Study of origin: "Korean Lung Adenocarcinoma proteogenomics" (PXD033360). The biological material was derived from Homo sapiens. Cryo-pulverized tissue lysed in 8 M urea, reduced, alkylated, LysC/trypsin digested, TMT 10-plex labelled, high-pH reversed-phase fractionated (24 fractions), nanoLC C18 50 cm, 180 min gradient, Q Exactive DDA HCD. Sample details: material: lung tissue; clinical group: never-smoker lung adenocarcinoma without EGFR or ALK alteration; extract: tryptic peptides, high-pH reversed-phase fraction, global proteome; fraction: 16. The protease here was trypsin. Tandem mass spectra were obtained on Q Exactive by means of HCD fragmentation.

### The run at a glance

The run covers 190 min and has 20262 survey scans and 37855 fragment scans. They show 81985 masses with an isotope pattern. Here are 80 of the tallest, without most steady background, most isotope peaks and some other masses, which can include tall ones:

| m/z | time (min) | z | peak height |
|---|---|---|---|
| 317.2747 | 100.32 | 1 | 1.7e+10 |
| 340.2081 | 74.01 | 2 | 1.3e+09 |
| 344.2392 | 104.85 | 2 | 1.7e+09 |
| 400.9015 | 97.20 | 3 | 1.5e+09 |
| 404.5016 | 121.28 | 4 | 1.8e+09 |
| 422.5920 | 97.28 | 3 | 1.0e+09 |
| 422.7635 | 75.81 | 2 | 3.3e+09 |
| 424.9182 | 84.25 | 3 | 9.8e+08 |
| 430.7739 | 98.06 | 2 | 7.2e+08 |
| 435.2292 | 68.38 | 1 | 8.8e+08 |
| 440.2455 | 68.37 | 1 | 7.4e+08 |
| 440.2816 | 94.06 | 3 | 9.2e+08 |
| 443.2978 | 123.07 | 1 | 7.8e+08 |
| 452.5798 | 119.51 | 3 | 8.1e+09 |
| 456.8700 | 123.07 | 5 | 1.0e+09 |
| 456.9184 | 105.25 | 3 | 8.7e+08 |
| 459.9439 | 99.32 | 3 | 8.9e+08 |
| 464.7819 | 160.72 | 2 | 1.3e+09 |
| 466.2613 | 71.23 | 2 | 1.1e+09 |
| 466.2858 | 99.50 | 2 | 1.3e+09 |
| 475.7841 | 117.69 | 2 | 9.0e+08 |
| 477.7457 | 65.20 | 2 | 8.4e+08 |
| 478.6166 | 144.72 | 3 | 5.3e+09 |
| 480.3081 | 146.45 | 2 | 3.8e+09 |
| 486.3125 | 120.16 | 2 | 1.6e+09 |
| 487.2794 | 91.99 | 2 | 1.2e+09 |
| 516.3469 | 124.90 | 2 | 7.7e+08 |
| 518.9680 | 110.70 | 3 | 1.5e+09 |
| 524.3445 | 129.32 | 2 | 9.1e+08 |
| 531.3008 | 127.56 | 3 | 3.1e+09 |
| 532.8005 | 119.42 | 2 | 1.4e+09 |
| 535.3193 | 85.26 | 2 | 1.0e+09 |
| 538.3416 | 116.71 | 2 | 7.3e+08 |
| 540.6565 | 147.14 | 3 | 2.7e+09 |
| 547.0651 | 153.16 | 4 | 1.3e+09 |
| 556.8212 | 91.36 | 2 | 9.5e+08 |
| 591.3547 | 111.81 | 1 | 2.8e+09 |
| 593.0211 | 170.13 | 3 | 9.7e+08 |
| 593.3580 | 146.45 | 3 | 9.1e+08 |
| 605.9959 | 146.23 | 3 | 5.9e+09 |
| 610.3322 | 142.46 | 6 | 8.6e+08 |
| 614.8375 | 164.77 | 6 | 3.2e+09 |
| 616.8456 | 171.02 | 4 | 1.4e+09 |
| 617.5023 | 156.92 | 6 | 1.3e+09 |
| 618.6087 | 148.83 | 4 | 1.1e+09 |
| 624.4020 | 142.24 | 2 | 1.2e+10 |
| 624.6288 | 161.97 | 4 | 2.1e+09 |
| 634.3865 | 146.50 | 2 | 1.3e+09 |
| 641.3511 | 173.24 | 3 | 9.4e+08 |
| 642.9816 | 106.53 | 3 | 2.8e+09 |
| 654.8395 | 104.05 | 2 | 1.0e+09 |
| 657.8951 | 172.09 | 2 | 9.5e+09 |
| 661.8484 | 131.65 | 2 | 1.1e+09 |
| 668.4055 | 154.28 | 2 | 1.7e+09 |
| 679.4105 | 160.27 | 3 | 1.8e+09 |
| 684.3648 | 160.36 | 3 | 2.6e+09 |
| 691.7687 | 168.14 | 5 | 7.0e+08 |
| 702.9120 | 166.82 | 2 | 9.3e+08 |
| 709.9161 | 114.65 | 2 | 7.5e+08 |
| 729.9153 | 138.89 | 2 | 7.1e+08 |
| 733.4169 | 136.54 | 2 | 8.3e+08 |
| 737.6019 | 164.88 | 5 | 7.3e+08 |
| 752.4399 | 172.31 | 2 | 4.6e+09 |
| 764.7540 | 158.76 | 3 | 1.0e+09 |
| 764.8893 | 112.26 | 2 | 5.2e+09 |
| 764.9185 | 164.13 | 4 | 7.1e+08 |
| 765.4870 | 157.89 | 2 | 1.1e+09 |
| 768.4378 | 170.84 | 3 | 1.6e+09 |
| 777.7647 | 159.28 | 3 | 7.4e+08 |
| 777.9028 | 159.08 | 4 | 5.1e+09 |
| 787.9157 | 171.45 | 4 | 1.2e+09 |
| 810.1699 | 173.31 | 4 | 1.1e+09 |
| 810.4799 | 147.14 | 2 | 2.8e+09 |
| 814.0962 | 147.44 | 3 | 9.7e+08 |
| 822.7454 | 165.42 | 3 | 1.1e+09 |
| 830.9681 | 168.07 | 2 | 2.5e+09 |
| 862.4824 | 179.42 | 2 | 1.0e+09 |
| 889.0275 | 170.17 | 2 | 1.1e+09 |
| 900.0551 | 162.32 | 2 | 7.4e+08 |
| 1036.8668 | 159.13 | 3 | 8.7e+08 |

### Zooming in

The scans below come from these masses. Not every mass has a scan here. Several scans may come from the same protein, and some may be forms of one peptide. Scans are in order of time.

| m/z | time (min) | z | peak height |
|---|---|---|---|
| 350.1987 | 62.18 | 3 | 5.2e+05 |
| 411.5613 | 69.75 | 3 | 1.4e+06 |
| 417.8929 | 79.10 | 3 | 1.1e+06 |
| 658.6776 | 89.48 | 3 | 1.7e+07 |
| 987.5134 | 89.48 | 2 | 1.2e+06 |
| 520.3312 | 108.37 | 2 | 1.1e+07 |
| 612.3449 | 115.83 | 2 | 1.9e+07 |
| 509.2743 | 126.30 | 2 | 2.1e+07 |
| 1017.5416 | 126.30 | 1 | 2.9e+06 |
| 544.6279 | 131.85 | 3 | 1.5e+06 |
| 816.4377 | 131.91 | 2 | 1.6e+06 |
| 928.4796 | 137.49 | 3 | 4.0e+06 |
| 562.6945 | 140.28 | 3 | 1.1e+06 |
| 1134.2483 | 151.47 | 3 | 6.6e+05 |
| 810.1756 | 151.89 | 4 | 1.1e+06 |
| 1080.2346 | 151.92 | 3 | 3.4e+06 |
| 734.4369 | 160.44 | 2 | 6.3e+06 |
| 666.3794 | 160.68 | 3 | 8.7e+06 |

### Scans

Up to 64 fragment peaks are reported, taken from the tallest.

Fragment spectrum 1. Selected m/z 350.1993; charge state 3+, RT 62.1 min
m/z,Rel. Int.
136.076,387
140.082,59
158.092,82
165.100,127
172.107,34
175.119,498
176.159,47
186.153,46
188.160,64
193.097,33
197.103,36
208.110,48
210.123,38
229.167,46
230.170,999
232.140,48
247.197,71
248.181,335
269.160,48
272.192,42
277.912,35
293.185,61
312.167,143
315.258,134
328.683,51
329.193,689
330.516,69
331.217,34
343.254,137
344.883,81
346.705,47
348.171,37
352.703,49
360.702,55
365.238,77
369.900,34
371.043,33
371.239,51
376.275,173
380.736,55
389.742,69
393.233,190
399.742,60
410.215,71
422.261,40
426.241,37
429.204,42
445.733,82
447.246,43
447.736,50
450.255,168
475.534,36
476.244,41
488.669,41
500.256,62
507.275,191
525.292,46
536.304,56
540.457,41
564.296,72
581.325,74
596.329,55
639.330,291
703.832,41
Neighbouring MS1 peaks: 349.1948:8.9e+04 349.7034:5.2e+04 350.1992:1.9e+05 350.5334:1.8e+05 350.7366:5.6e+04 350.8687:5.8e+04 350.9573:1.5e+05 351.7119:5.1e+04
Assigned peaks: {"y1 +R": 175.119, "y2 +G": 232.140, "y3 +P": 329.193, "y3²⁺": 165.100, "y7²⁺": 328.683, "b1 +[TMT6plex]-Y": 393.233, "b2 +G": 450.255, "b3 +G": 507.275, "b4 +G": 564.296, "b5²⁺ +R": 360.702, "y1-NH3": 158.092, "y3-NH3": 312.167, "y5-NH3": 525.292, "y7-NH3": 639.330, "a1": 365.238, "a2": 422.261, "a4": 536.304, "immonium Y": 136.076, "cleaved tag": 230.170}
Rank 1: [TMT6plex]-YGGGRPGR [high]
From: Small ribosomal subunit protein uS4 (RPS9, P46781)

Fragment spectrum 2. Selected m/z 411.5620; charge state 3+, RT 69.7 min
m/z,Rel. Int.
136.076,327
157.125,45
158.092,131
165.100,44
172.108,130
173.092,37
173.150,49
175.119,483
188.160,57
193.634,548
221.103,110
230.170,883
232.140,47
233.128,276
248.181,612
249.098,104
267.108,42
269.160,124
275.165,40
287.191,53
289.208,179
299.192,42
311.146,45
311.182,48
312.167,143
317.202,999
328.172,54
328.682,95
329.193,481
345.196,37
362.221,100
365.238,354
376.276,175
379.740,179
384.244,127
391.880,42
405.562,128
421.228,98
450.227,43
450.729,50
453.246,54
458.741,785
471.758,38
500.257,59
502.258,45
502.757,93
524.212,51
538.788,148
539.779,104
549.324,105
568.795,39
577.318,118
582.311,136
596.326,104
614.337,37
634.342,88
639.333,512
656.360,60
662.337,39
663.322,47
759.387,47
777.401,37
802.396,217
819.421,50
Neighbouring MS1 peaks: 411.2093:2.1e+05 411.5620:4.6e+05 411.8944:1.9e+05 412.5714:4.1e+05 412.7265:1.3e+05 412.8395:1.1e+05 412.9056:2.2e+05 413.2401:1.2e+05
Relative to scan 1, this peptide measures about 184.09 Da heavier. The peaks in common include scan 1's y1, y2, y3, y3²⁺ and y7²⁺. Moved by the same mass: that scan's b1 to 577.318 (b3 here), b2 to 634.342 (b4 here).
Assigned peaks: {"y1 +R": 175.119, "y2 +G": 232.140, "y3 +P": 329.193, "y3²⁺": 165.100, "y7": 656.360, "y7²⁺": 328.682, "y8 +Y": 819.421, "y9²⁺ +P": 458.741, "b1 +[TMT6plex]-S": 317.202, "b3 +PY": 577.318, "b4 +G": 634.342, "y1-NH3": 158.092, "y3-H2O": 311.182, "y3-NH3": 312.167, "y6-NH3": 582.311, "y7-NH3": 639.333, "y8-NH3": 802.396, "y9-NH3²⁺": 450.227, "a1": 289.208, "a3": 549.324, "precursor-H2O³⁺": 405.562, "internal-GGGR": 328.172, "immonium Y": 136.076, "cleaved tag": 230.170}
Rank 1: [TMT6plex]-SPYGGGRPGR [high]
From: Small ribosomal subunit protein uS4 (RPS9, P46781)

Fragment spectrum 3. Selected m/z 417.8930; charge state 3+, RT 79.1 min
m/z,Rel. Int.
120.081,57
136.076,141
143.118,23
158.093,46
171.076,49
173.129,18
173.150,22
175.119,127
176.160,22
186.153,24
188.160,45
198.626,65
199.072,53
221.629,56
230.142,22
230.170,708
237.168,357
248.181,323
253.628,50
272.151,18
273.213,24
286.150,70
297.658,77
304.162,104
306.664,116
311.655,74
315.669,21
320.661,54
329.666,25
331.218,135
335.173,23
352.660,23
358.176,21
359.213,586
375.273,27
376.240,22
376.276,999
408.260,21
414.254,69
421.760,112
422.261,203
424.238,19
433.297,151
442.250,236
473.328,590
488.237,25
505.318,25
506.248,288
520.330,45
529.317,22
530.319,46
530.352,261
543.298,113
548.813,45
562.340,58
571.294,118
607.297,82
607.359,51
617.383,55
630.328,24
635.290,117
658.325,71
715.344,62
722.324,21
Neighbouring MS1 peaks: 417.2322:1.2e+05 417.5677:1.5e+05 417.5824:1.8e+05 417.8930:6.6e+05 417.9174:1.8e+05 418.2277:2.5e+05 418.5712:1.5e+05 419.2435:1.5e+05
Assigned peaks: {"y1 +K[TMT6plex]": 376.276, "y2 +P": 473.328, "y2²⁺": 237.168, "y3 +G": 530.352, "y4 +S": 617.383, "b1 +[TMT6plex]-E": 359.213, "b2 +M[Oxidation]": 506.248, "b3 +E": 635.290, "b4 +S": 722.324, "b2-CH4SO": 442.250, "b2-H2O": 488.237, "b3-CH4SO": 571.294, "b4-CH4SO": 658.325, "b5-CH4SO": 715.344, "a1": 331.218, "a3": 607.297, "cleaved tag": 230.170}
Rank 1: [TMT6plex]-EM[Oxidation]ESGPK[TMT6plex] [high]
From: Hematopoietic lineage cell-specific protein (HCLS1, P14317)

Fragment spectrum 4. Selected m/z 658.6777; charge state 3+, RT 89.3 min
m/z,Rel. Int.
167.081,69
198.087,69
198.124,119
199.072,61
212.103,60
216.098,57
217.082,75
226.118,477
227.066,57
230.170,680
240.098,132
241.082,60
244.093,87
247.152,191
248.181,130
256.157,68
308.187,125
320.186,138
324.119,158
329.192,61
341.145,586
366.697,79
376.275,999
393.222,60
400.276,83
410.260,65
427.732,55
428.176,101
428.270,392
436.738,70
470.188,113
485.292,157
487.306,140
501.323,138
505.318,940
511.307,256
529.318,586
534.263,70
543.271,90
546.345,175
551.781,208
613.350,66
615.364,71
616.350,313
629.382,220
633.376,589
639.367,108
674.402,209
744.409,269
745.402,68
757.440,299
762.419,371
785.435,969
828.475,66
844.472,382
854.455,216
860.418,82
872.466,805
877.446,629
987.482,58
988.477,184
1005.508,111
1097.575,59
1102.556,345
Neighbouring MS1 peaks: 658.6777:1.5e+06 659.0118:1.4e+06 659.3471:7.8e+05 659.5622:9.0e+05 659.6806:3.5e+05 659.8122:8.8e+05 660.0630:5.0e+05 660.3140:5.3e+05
Assigned peaks: {"y1 +K[TMT6plex]": 376.275, "y2 +E": 505.318, "y3 +Q": 633.376, "y4 +E": 762.419, "y5 +D": 877.446, "y6 +Q": 1005.508, "y7 +P": 1102.556, "y7²⁺": 551.781, "b2 +[TMT6plex]-PT": 428.270, "b3 +T": 529.318, "b5 +QQ": 785.435, "b6 +S": 872.466, "b8 +PQ": 1097.575, "y2-H2O": 487.306, "y3-H2O": 615.364, "y3-NH3": 616.350, "y3-H2O²⁺": 308.187, "y4-H2O": 744.409, "y5-NH3": 860.418, "y6-NH3": 988.477, "y7-NH3²⁺": 543.271, "b2-H2O": 410.260, "b3-H2O": 511.307, "b4-H2O": 639.367, "b6-H2O": 854.455, "a2": 400.276, "a3": 501.323, "a5": 757.440, "a6": 844.472, "internal-QS-H2O": 198.087, "internal-PQ-CO": 198.124, "internal-QS": 216.098, "internal-PQ": 226.118, "internal-QD": 244.093, "internal-PQD": 341.145, "internal-SPQD": 428.176, "internal-PQDE": 470.188, "cleaved tag": 230.170}
Rank 1: [TMT6plex]-PTTQQSPQDEQEK[TMT6plex] [high]
From: Vacuolar protein sorting-associated protein 35 (VPS35, Q96QK1)

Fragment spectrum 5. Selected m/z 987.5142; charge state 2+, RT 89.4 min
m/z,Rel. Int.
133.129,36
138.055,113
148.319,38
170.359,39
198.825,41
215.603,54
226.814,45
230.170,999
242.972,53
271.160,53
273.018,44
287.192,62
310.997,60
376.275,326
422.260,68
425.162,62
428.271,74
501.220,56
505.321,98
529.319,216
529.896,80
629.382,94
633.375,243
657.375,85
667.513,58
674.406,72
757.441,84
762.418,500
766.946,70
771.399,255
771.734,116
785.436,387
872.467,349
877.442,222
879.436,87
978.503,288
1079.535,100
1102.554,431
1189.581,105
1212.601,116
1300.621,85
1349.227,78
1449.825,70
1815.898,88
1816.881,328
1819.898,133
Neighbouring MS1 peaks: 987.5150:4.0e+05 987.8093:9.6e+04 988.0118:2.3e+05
The same neutral mass as scan 4, at another charge and at about the same time. Recurring here: that scan's b5, b6, y1, y2, y3, y4, y5 and y7.
Assigned peaks: {"y1 +K[TMT6plex]": 376.275, "y2 +E": 505.321, "y3 +Q": 633.375, "y4 +E": 762.418, "y5 +D": 877.442, "y7 +PQ": 1102.554, "y8 +S": 1189.581, "b2 +[TMT6plex]-PT": 428.271, "b3 +T": 529.319, "b4 +Q": 657.375, "b5 +Q": 785.436, "b6 +S": 872.467, "b9 +PQD": 1212.601, "y9-NH3": 1300.621, "a4": 629.382, "a5": 757.441, "precursor-H2O²⁺": 978.503, "cleaved tag": 230.170}
Rank 1: [TMT6plex]-PTTQQSPQDEQEK[TMT6plex] [high]
From: Vacuolar protein sorting-associated protein 35 (VPS35, Q96QK1)

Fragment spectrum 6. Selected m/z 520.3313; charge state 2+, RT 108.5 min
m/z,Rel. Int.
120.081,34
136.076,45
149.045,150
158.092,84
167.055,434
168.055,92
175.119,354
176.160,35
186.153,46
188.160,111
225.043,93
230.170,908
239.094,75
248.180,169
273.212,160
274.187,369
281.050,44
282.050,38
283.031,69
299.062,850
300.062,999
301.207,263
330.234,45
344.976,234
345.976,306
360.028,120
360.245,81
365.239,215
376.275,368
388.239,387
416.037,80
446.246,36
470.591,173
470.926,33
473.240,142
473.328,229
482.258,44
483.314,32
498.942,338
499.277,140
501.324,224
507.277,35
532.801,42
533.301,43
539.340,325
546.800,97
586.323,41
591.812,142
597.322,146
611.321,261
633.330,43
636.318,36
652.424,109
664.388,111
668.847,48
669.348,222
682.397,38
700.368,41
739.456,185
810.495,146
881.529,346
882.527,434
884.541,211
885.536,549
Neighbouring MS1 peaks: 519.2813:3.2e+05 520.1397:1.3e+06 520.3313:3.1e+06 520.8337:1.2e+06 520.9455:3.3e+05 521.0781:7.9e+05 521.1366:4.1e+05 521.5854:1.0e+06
Assigned peaks: nothing assigned
Rank 1: not identified

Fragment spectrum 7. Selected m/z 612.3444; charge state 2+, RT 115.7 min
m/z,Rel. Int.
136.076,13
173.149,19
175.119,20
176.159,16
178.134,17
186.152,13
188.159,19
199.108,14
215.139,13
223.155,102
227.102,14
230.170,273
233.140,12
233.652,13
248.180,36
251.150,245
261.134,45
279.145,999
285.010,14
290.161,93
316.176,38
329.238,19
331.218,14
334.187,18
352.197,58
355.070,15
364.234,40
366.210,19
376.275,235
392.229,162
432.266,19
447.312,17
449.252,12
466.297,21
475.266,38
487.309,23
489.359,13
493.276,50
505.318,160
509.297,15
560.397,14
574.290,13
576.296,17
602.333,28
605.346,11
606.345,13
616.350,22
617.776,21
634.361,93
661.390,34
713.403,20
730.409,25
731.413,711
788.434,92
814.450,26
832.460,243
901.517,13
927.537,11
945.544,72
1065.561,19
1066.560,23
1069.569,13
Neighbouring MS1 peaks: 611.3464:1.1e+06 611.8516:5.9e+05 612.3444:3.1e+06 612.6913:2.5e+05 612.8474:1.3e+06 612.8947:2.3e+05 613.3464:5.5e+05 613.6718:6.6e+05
Assigned peaks: {"y1 +K[TMT6plex]": 376.275, "y2 +E": 505.318, "y3 +E": 634.361, "y4 +P": 731.413, "y4²⁺": 366.210, "y5 +T": 832.460, "y6 +L": 945.544, "b2 +[Acetyl]-VH": 279.145, "b3 +L": 392.229, "b4 +T": 493.276, "y2-H2O": 487.309, "y3-H2O": 616.350, "y4-H2O": 713.403, "y5-H2O": 814.450, "y6-H2O": 927.537, "b2-H2O": 261.134, "b4-H2O": 475.266, "a2": 251.150, "a3": 364.234, "internal-TP": 199.108, "internal-LT": 215.139, "internal-PE": 227.102, "internal-HLT-H2O": 334.187, "internal-HLT": 352.197, "internal-HLTP": 449.252, "cleaved tag": 230.170}
Rank 1: [Acetyl]-VHLTPEEK[TMT6plex] [high]
From: Hemoglobin subunit beta (HBB, P68871) (or a close relative)

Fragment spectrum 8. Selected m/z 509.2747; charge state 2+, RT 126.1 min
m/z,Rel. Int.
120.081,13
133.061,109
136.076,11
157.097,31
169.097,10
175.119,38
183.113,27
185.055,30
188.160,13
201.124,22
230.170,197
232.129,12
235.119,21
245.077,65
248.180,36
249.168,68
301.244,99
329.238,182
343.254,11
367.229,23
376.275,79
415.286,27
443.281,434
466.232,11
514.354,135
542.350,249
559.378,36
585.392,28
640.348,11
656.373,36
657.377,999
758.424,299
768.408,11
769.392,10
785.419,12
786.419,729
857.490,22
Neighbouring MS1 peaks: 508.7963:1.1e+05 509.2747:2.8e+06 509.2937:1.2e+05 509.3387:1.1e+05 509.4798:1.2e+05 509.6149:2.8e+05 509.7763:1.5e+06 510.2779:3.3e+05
Assigned peaks: {"y2 +GG": 133.061, "y3 +V": 232.129, "b1 +[TMT6plex]-V": 329.238, "b2 +N": 443.281, "b3 +V": 542.350, "b4 +D": 657.377, "b5 +E": 786.419, "b4-NH3": 640.348, "b5-H2O": 768.408, "b5-NH3": 769.392, "a1": 301.244, "a2": 415.286, "a3": 514.354, "a5": 758.424, "internal-VG": 157.097, "internal-DE": 245.077, "cleaved tag": 230.170}
Rank 1: [TMT6plex]-VNVDEVGG [high]
From: Hemoglobin subunit beta (HBB, P68871) (or a close relative)

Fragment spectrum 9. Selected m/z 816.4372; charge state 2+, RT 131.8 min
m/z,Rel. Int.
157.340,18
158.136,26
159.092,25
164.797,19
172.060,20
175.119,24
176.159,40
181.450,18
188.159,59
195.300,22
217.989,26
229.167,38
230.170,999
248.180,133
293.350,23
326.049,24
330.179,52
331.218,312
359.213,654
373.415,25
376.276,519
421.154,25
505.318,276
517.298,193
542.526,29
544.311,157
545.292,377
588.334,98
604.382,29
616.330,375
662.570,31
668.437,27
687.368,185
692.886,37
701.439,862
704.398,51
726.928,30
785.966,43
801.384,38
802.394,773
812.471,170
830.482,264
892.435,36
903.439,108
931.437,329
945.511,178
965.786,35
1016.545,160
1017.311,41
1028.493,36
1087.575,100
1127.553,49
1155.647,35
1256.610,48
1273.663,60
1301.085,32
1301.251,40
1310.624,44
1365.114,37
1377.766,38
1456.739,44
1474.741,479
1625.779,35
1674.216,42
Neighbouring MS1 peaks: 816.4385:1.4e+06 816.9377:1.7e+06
Assigned peaks: {"y1 +K[TMT6plex]": 376.276, "y2 +E": 505.318, "y3 +V": 604.382, "y4 +P": 701.439, "y5 +E": 830.482, "y6 +D": 945.511, "y7 +A": 1016.545, "y8 +A": 1087.575, "y9 +W": 1273.663, "b1 +[TMT6plex]-E": 359.213, "b2 +W": 545.292, "b3 +A": 616.330, "b4 +A": 687.368, "b5 +D": 802.394, "b6 +E": 931.437, "b7 +P": 1028.493, "b8 +V": 1127.553, "b9 +E": 1256.610, "y5-H2O": 812.471, "a1": 331.218, "a2": 517.298, "a3": 588.334, "a6": 903.439, "immonium W": 159.092, "cleaved tag": 230.170}
Rank 1: [TMT6plex]-EWAADEPVEK[TMT6plex] [high]
From: Aldehyde dehydrogenase, dimeric NADP-preferring (ALDH3A1, P30838)

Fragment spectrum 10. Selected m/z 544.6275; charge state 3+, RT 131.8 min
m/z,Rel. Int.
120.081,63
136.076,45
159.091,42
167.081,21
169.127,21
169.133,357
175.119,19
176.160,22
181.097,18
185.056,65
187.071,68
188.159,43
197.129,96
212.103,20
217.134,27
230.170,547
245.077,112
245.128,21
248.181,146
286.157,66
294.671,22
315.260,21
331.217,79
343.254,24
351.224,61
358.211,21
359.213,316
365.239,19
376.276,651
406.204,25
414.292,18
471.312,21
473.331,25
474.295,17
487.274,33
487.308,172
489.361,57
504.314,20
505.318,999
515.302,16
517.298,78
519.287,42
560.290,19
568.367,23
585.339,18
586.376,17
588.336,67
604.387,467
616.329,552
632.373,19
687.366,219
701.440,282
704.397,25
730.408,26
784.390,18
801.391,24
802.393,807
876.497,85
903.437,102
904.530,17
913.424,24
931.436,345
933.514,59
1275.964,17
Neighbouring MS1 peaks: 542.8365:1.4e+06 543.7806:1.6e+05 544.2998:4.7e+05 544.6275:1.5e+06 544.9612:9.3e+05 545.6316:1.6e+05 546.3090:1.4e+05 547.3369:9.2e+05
The same neutral mass as scan 9, at another charge and at about the same time. Shared peaks include scan 9's b3, b4, b5, b6, y1, y2, y3 and y4.
Assigned peaks: {"y1 +K[TMT6plex]": 376.276, "y2 +E": 505.318, "y3 +V": 604.387, "y4 +P": 701.440, "y4²⁺": 351.224, "b1 +[TMT6plex]-E": 359.213, "b3 +WA": 616.329, "b4 +A": 687.366, "b5 +D": 802.393, "b6 +E": 931.436, "y2-H2O": 487.308, "y3-H2O": 586.376, "b5-H2O": 784.390, "b6-H2O": 913.424, "a1": 331.217, "a2": 517.298, "a3": 588.336, "a6": 903.437, "internal-PV-CO": 169.133, "internal-AD": 187.071, "internal-PV": 197.129, "internal-DE": 245.077, "immonium W": 159.091, "cleaved tag": 230.170}
Rank 1: [TMT6plex]-EWAADEPVEK[TMT6plex] [high]
From: Aldehyde dehydrogenase, dimeric NADP-preferring (ALDH3A1, P30838)

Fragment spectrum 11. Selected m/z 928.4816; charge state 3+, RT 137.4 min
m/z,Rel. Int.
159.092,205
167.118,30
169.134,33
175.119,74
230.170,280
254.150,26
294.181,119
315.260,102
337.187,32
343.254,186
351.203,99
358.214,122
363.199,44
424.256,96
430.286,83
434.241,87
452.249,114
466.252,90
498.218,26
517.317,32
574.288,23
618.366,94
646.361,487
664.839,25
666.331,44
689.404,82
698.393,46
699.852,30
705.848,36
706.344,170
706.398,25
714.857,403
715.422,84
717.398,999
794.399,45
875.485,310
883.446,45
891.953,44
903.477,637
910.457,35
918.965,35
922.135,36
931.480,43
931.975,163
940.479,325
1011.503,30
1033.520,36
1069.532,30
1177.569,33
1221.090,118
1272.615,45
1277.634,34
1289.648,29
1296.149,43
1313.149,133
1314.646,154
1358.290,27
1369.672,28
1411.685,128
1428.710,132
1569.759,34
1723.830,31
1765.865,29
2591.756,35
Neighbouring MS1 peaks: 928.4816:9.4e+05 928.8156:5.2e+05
Assigned peaks: {"y1 +R": 175.119, "y3 +TS": 363.199, "y5 +VR": 618.366, "y6 +P": 715.422, "y6²⁺": 358.214, "y8²⁺ +SE": 466.252, "y10²⁺ +SE": 574.288, "y12²⁺ +PS": 666.331, "y13 +P": 1428.710, "y13²⁺": 714.857, "y17²⁺": 891.953, "y18²⁺ +P": 940.479, "y19²⁺ +W": 1033.520, "b1 +[TMT6plex]-I": 343.254, "b2 +S": 430.286, "b3 +S": 517.317, "b4 +E": 646.361, "b5 +A": 717.398, "b6 +W": 903.477, "y6-NH3": 698.393, "y13-NH3": 1411.685, "y13-H2O²⁺": 705.848, "y13-NH3²⁺": 706.344, "y15-NH3": 1569.759, "y17-NH3": 1765.865, "y17-NH3²⁺": 883.446, "y18-NH3²⁺": 931.975, "b23-NH3²⁺": 1296.149, "a1": 315.260, "a5": 689.404, "a6": 875.485, "precursor-H2O³⁺": 922.135, "internal-PVG": 254.150, "internal-PPV": 294.181, "internal-PPVG": 351.203, "internal-PPVGT": 452.249, "internal-PPSSE": 498.218, "immonium W": 159.092, "cleaved tag": 230.170}
Rank 1: [TMT6plex]-ISSEAWPPVGTPPSSESEPVRTSR via the M+1 peak [high]
From: Hematopoietic lineage cell-specific protein (HCLS1, P14317)

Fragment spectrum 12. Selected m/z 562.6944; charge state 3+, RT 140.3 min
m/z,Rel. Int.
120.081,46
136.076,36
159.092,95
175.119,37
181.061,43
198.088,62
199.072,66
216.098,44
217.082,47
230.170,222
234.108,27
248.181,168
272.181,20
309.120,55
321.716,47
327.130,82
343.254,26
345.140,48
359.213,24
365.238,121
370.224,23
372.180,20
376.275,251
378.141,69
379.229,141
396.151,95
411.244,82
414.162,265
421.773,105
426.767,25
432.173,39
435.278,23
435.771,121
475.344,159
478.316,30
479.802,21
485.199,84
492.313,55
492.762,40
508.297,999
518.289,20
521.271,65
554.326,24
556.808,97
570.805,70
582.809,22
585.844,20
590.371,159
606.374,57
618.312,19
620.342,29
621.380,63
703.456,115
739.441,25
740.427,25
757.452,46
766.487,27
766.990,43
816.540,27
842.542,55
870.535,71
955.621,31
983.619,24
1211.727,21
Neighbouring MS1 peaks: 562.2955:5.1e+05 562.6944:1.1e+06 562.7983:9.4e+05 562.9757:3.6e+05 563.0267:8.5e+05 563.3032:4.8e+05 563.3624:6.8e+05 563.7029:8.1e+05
Assigned peaks: {"y1 +K[TMT6plex]": 376.275, "y2 +V": 475.344, "y3 +D": 590.371, "y4 +L": 703.456, "y5 +I": 816.540, "b5": 757.452, "b5²⁺": 379.229, "b6 +L": 870.535, "b6²⁺": 435.771, "b7 +I": 983.619, "b7²⁺": 492.313, "b9 +LD": 1211.727, "b9²⁺": 606.374, "b3-NH3": 554.326, "b5-H2O": 739.441, "b5-NH3": 740.427, "b5-H2O²⁺": 370.224, "b6-H2O²⁺": 426.767, "a6": 842.542, "a7": 955.621, "cleaved tag": 230.170}
Rank 1: [TMT6plex]-RGQVSLILDVK[TMT6plex] [high]
From: Terminal uridylyltransferase 7 (TUT7, Q5VYS8)

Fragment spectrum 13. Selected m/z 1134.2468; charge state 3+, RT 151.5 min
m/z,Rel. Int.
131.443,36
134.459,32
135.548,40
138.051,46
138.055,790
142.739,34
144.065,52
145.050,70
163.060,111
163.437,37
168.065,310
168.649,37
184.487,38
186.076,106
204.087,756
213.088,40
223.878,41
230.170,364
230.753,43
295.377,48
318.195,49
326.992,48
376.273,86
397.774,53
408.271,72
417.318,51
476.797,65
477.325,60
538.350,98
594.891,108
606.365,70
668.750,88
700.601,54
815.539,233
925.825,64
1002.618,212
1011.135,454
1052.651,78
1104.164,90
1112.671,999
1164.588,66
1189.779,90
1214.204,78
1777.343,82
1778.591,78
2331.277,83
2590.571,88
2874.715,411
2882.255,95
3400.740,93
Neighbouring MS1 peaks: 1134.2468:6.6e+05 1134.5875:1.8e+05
Assigned peaks: {"y1 +K[TMT6plex]": 376.273, "y2 +T": 477.325, "y3 +E": 606.365, "b3 +[TMT6plex]-K[TMT6plex]LD": 815.539, "b3²⁺": 408.271, "b5²⁺ +FI": 538.350, "b6²⁺ +I": 594.891, "oxonium HexNAc fragment": 138.055, "oxonium HexNAc fragment": 144.065, "oxonium HexNAc-2H2O": 168.065, "oxonium HexNAc-H2O": 186.076, "oxonium HexNAc": 204.087, "Y0²⁺": 1011.135, "Y1²⁺": 1112.671, "Y2²⁺": 1214.204, "cleaved tag": 230.170}
Rank 1: [TMT6plex]-K[TMT6plex]LDFIILN[Glycan:HexNAc2Hex6]ETK[TMT6plex] via the M+1 peak [fairly high]
From: Dipeptidyl peptidase 4 (DPP4, P27487)

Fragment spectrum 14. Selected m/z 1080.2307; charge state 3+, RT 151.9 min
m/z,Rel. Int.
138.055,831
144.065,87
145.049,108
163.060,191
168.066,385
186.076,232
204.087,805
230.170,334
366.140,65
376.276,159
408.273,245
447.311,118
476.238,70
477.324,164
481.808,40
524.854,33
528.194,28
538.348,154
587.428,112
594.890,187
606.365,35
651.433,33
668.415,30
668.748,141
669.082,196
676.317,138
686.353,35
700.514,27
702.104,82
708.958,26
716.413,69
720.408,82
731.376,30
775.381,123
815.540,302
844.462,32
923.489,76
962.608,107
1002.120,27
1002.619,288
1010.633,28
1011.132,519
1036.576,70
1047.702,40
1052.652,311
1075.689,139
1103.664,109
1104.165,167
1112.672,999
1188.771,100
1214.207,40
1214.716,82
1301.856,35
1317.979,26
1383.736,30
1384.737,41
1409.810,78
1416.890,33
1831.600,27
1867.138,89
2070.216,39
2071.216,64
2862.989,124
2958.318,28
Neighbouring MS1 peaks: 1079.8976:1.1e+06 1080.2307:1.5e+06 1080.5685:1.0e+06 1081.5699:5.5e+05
Assigned peaks: {"y1 +K[TMT6plex]": 376.276, "y2 +T": 477.324, "y3 +E": 606.365, "y4 +N": 720.408, "b1 +[TMT6plex]-K[TMT6plex]": 587.428, "b2 +L": 700.514, "b3 +D": 815.540, "b3²⁺": 408.273, "b4 +F": 962.608, "b4²⁺": 481.808, "b5 +I": 1075.689, "b5²⁺": 538.348, "b6 +I": 1188.771, "b6²⁺": 594.890, "b7 +L": 1301.856, "b7²⁺": 651.433, "a5": 1047.702, "oxonium HexNAc fragment": 138.055, "oxonium HexNAc fragment": 144.065, "oxonium HexNAc-2H2O": 168.066, "oxonium HexNAc-H2O": 186.076, "oxonium HexNAc": 204.087, "oxonium HexHexNAc": 366.140, "oxonium Hex2HexNAc": 528.194, "Y0²⁺": 1011.132, "Y1²⁺": 1112.672, "Y2²⁺": 1214.207, "cleaved tag": 230.170, "Y2²⁺+i": 1214.716}
Rank 1: [TMT6plex]-K[TMT6plex]LDFIILN[Glycan:HexNAc2Hex5]ETK[TMT6plex] via the M+1 peak [fairly high]
From: Dipeptidyl peptidase 4 (DPP4, P27487)

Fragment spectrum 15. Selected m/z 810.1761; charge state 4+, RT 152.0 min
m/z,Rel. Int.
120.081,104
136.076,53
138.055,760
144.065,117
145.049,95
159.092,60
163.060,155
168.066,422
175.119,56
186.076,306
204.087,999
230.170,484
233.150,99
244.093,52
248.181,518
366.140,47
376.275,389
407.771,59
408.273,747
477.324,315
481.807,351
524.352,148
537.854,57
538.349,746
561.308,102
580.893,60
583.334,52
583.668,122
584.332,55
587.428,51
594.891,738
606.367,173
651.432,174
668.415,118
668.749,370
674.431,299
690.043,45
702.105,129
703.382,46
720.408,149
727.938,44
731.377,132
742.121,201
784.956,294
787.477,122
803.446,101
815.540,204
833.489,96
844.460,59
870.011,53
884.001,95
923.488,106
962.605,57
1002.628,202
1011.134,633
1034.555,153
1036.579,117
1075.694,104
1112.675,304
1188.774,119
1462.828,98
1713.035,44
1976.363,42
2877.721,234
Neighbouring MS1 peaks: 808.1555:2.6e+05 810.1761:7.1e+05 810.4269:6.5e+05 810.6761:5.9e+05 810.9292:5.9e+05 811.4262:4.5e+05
Assigned peaks: {"y1 +K[TMT6plex]": 376.275, "y2 +T": 477.324, "y3 +E": 606.367, "y4 +N": 720.408, "y5 +L": 833.489, "b1 +[TMT6plex]-K[TMT6plex]": 587.428, "b3 +LD": 815.540, "b3²⁺": 408.273, "b4 +F": 962.605, "b4²⁺": 481.807, "b5 +I": 1075.694, "b5²⁺": 538.349, "b6 +I": 1188.774, "b6²⁺": 594.891, "b7²⁺ +L": 651.432, "y4-NH3": 703.382, "oxonium HexNAc fragment": 138.055, "oxonium HexNAc fragment": 144.065, "oxonium HexNAc-2H2O": 168.066, "oxonium HexNAc-H2O": 186.076, "oxonium HexNAc": 204.087, "oxonium HexHexNAc": 366.140, "Y0³⁺": 674.431, "Y1³⁺": 742.121, "Y0²⁺": 1011.134, "Y1²⁺": 1112.675, "internal-NE": 244.093, "immonium F": 120.081, "cleaved tag": 230.170}
Rank 1: [TMT6plex]-K[TMT6plex]LDFIILN[Glycan:HexNAc2Hex5]ETK[TMT6plex] [fairly high]
From: Dipeptidyl peptidase 4 (DPP4, P27487)

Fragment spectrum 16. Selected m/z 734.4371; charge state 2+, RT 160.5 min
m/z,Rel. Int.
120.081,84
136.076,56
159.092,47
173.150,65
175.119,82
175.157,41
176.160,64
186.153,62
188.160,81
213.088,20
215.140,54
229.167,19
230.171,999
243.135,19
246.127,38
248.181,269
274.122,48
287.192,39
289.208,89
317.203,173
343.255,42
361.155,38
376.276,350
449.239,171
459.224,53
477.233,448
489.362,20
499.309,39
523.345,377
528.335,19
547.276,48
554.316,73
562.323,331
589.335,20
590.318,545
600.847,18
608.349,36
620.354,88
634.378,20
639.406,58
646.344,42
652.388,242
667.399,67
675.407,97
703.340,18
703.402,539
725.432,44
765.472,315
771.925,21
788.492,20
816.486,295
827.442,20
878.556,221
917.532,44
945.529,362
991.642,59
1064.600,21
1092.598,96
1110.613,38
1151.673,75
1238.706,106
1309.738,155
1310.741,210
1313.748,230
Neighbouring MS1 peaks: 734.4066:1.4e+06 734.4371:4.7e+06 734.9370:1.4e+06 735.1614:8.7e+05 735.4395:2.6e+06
Assigned peaks: {"y1 +K[TMT6plex]": 376.276, "y2 +F": 523.345, "y3 +E": 652.388, "y4 +L": 765.472, "y5 +I": 878.556, "y6 +I": 991.642, "y7 +C[Carbamidomethyl]": 1151.673, "b1 +[TMT6plex]-S": 317.203, "b2 +C[Carbamidomethyl]": 477.233, "b3 +I": 590.318, "b4 +I": 703.402, "b5 +L": 816.486, "b6 +E": 945.529, "b7 +F": 1092.598, "y3-H2O": 634.378, "b2-H2O": 459.224, "a1": 289.208, "a2": 449.239, "a3": 562.323, "a4": 675.407, "a5": 788.492, "a6": 917.532, "a7": 1064.600, "precursor-H2O²⁺": 725.432, "internal-LE-CO": 215.140, "internal-LE": 243.135, "internal-C[Carbamidomethyl]I-CO": 246.127, "internal-C[Carbamidomethyl]I": 274.122, "immonium F": 120.081, "cleaved tag": 230.171}
Rank 1: [TMT6plex]-SC[Carbamidomethyl]IILEFK[TMT6plex] [high]
From: Cleavage and polyadenylation specificity factor subunit 3 (CPSF3, Q9UKF6)

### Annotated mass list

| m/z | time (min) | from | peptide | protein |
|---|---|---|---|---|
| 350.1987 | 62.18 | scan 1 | [TMT6plex]-YGGGRPGR | RPS9 |
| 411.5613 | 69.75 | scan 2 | [TMT6plex]-SPYGGGRPGR | RPS9 |
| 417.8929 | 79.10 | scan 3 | [TMT6plex]-EM[Oxidation]ESGPK[TMT6plex] | HCLS1 |
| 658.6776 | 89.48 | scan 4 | [TMT6plex]-PTTQQSPQDEQEK[TMT6plex] | VPS35 |
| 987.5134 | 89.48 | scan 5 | [TMT6plex]-PTTQQSPQDEQEK[TMT6plex] | VPS35 |
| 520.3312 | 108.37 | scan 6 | no label | - |
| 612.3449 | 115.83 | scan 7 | [Acetyl]-VHLTPEEK[TMT6plex] | HBB (or a close relative) |
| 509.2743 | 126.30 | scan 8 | [TMT6plex]-VNVDEVGG | HBB (or a close relative) |
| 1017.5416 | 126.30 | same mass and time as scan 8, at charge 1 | [TMT6plex]-VNVDEVGG | HBB (or a close relative) |
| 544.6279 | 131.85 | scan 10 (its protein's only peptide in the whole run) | [TMT6plex]-EWAADEPVEK[TMT6plex] | ALDH3A1 (rests on one peptide) |
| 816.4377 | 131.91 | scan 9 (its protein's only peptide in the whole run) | [TMT6plex]-EWAADEPVEK[TMT6plex] | ALDH3A1 (rests on one peptide) |
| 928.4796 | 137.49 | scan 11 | [TMT6plex]-ISSEAWPPVGTPPSSESEPVRTSR via the M+1 peak | HCLS1 |
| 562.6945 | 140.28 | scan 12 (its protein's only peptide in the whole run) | [TMT6plex]-RGQVSLILDVK[TMT6plex] | TUT7 (rests on one peptide) |
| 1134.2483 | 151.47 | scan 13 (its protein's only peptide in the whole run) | [TMT6plex]-K[TMT6plex]LDFIILN[Glycan:HexNAc2Hex6]ETK[TMT6plex] via the M+1 peak | DPP4 (rests on one peptide) |
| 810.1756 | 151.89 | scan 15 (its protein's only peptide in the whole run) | [TMT6plex]-K[TMT6plex]LDFIILN[Glycan:HexNAc2Hex5]ETK[TMT6plex] | DPP4 (rests on one peptide) |
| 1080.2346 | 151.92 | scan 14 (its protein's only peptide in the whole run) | [TMT6plex]-K[TMT6plex]LDFIILN[Glycan:HexNAc2Hex5]ETK[TMT6plex] via the M+1 peak | DPP4 (rests on one peptide) |
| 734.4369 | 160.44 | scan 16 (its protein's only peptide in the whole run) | [TMT6plex]-SC[Carbamidomethyl]IILEFK[TMT6plex] | CPSF3 (rests on one peptide) |
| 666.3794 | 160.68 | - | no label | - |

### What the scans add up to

- Scans 1 and 2: 2 peptides of Small ribosomal subunit protein uS4 (RPS9, P46781). These scans cover residues 163-172 of its 194 residues.
- Scans 3 and 11: 2 peptides of Hematopoietic lineage cell-specific protein (HCLS1, P14317). These scans cover residues 72-78 and 298-321 of its 486 residues.
- Scans 7 and 8: 2 peptides of Hemoglobin subunit beta (HBB, P68871). These scans cover residues 2-9 and 19-26 of its 147 residues. 1 of the peptides could also come from a close relative.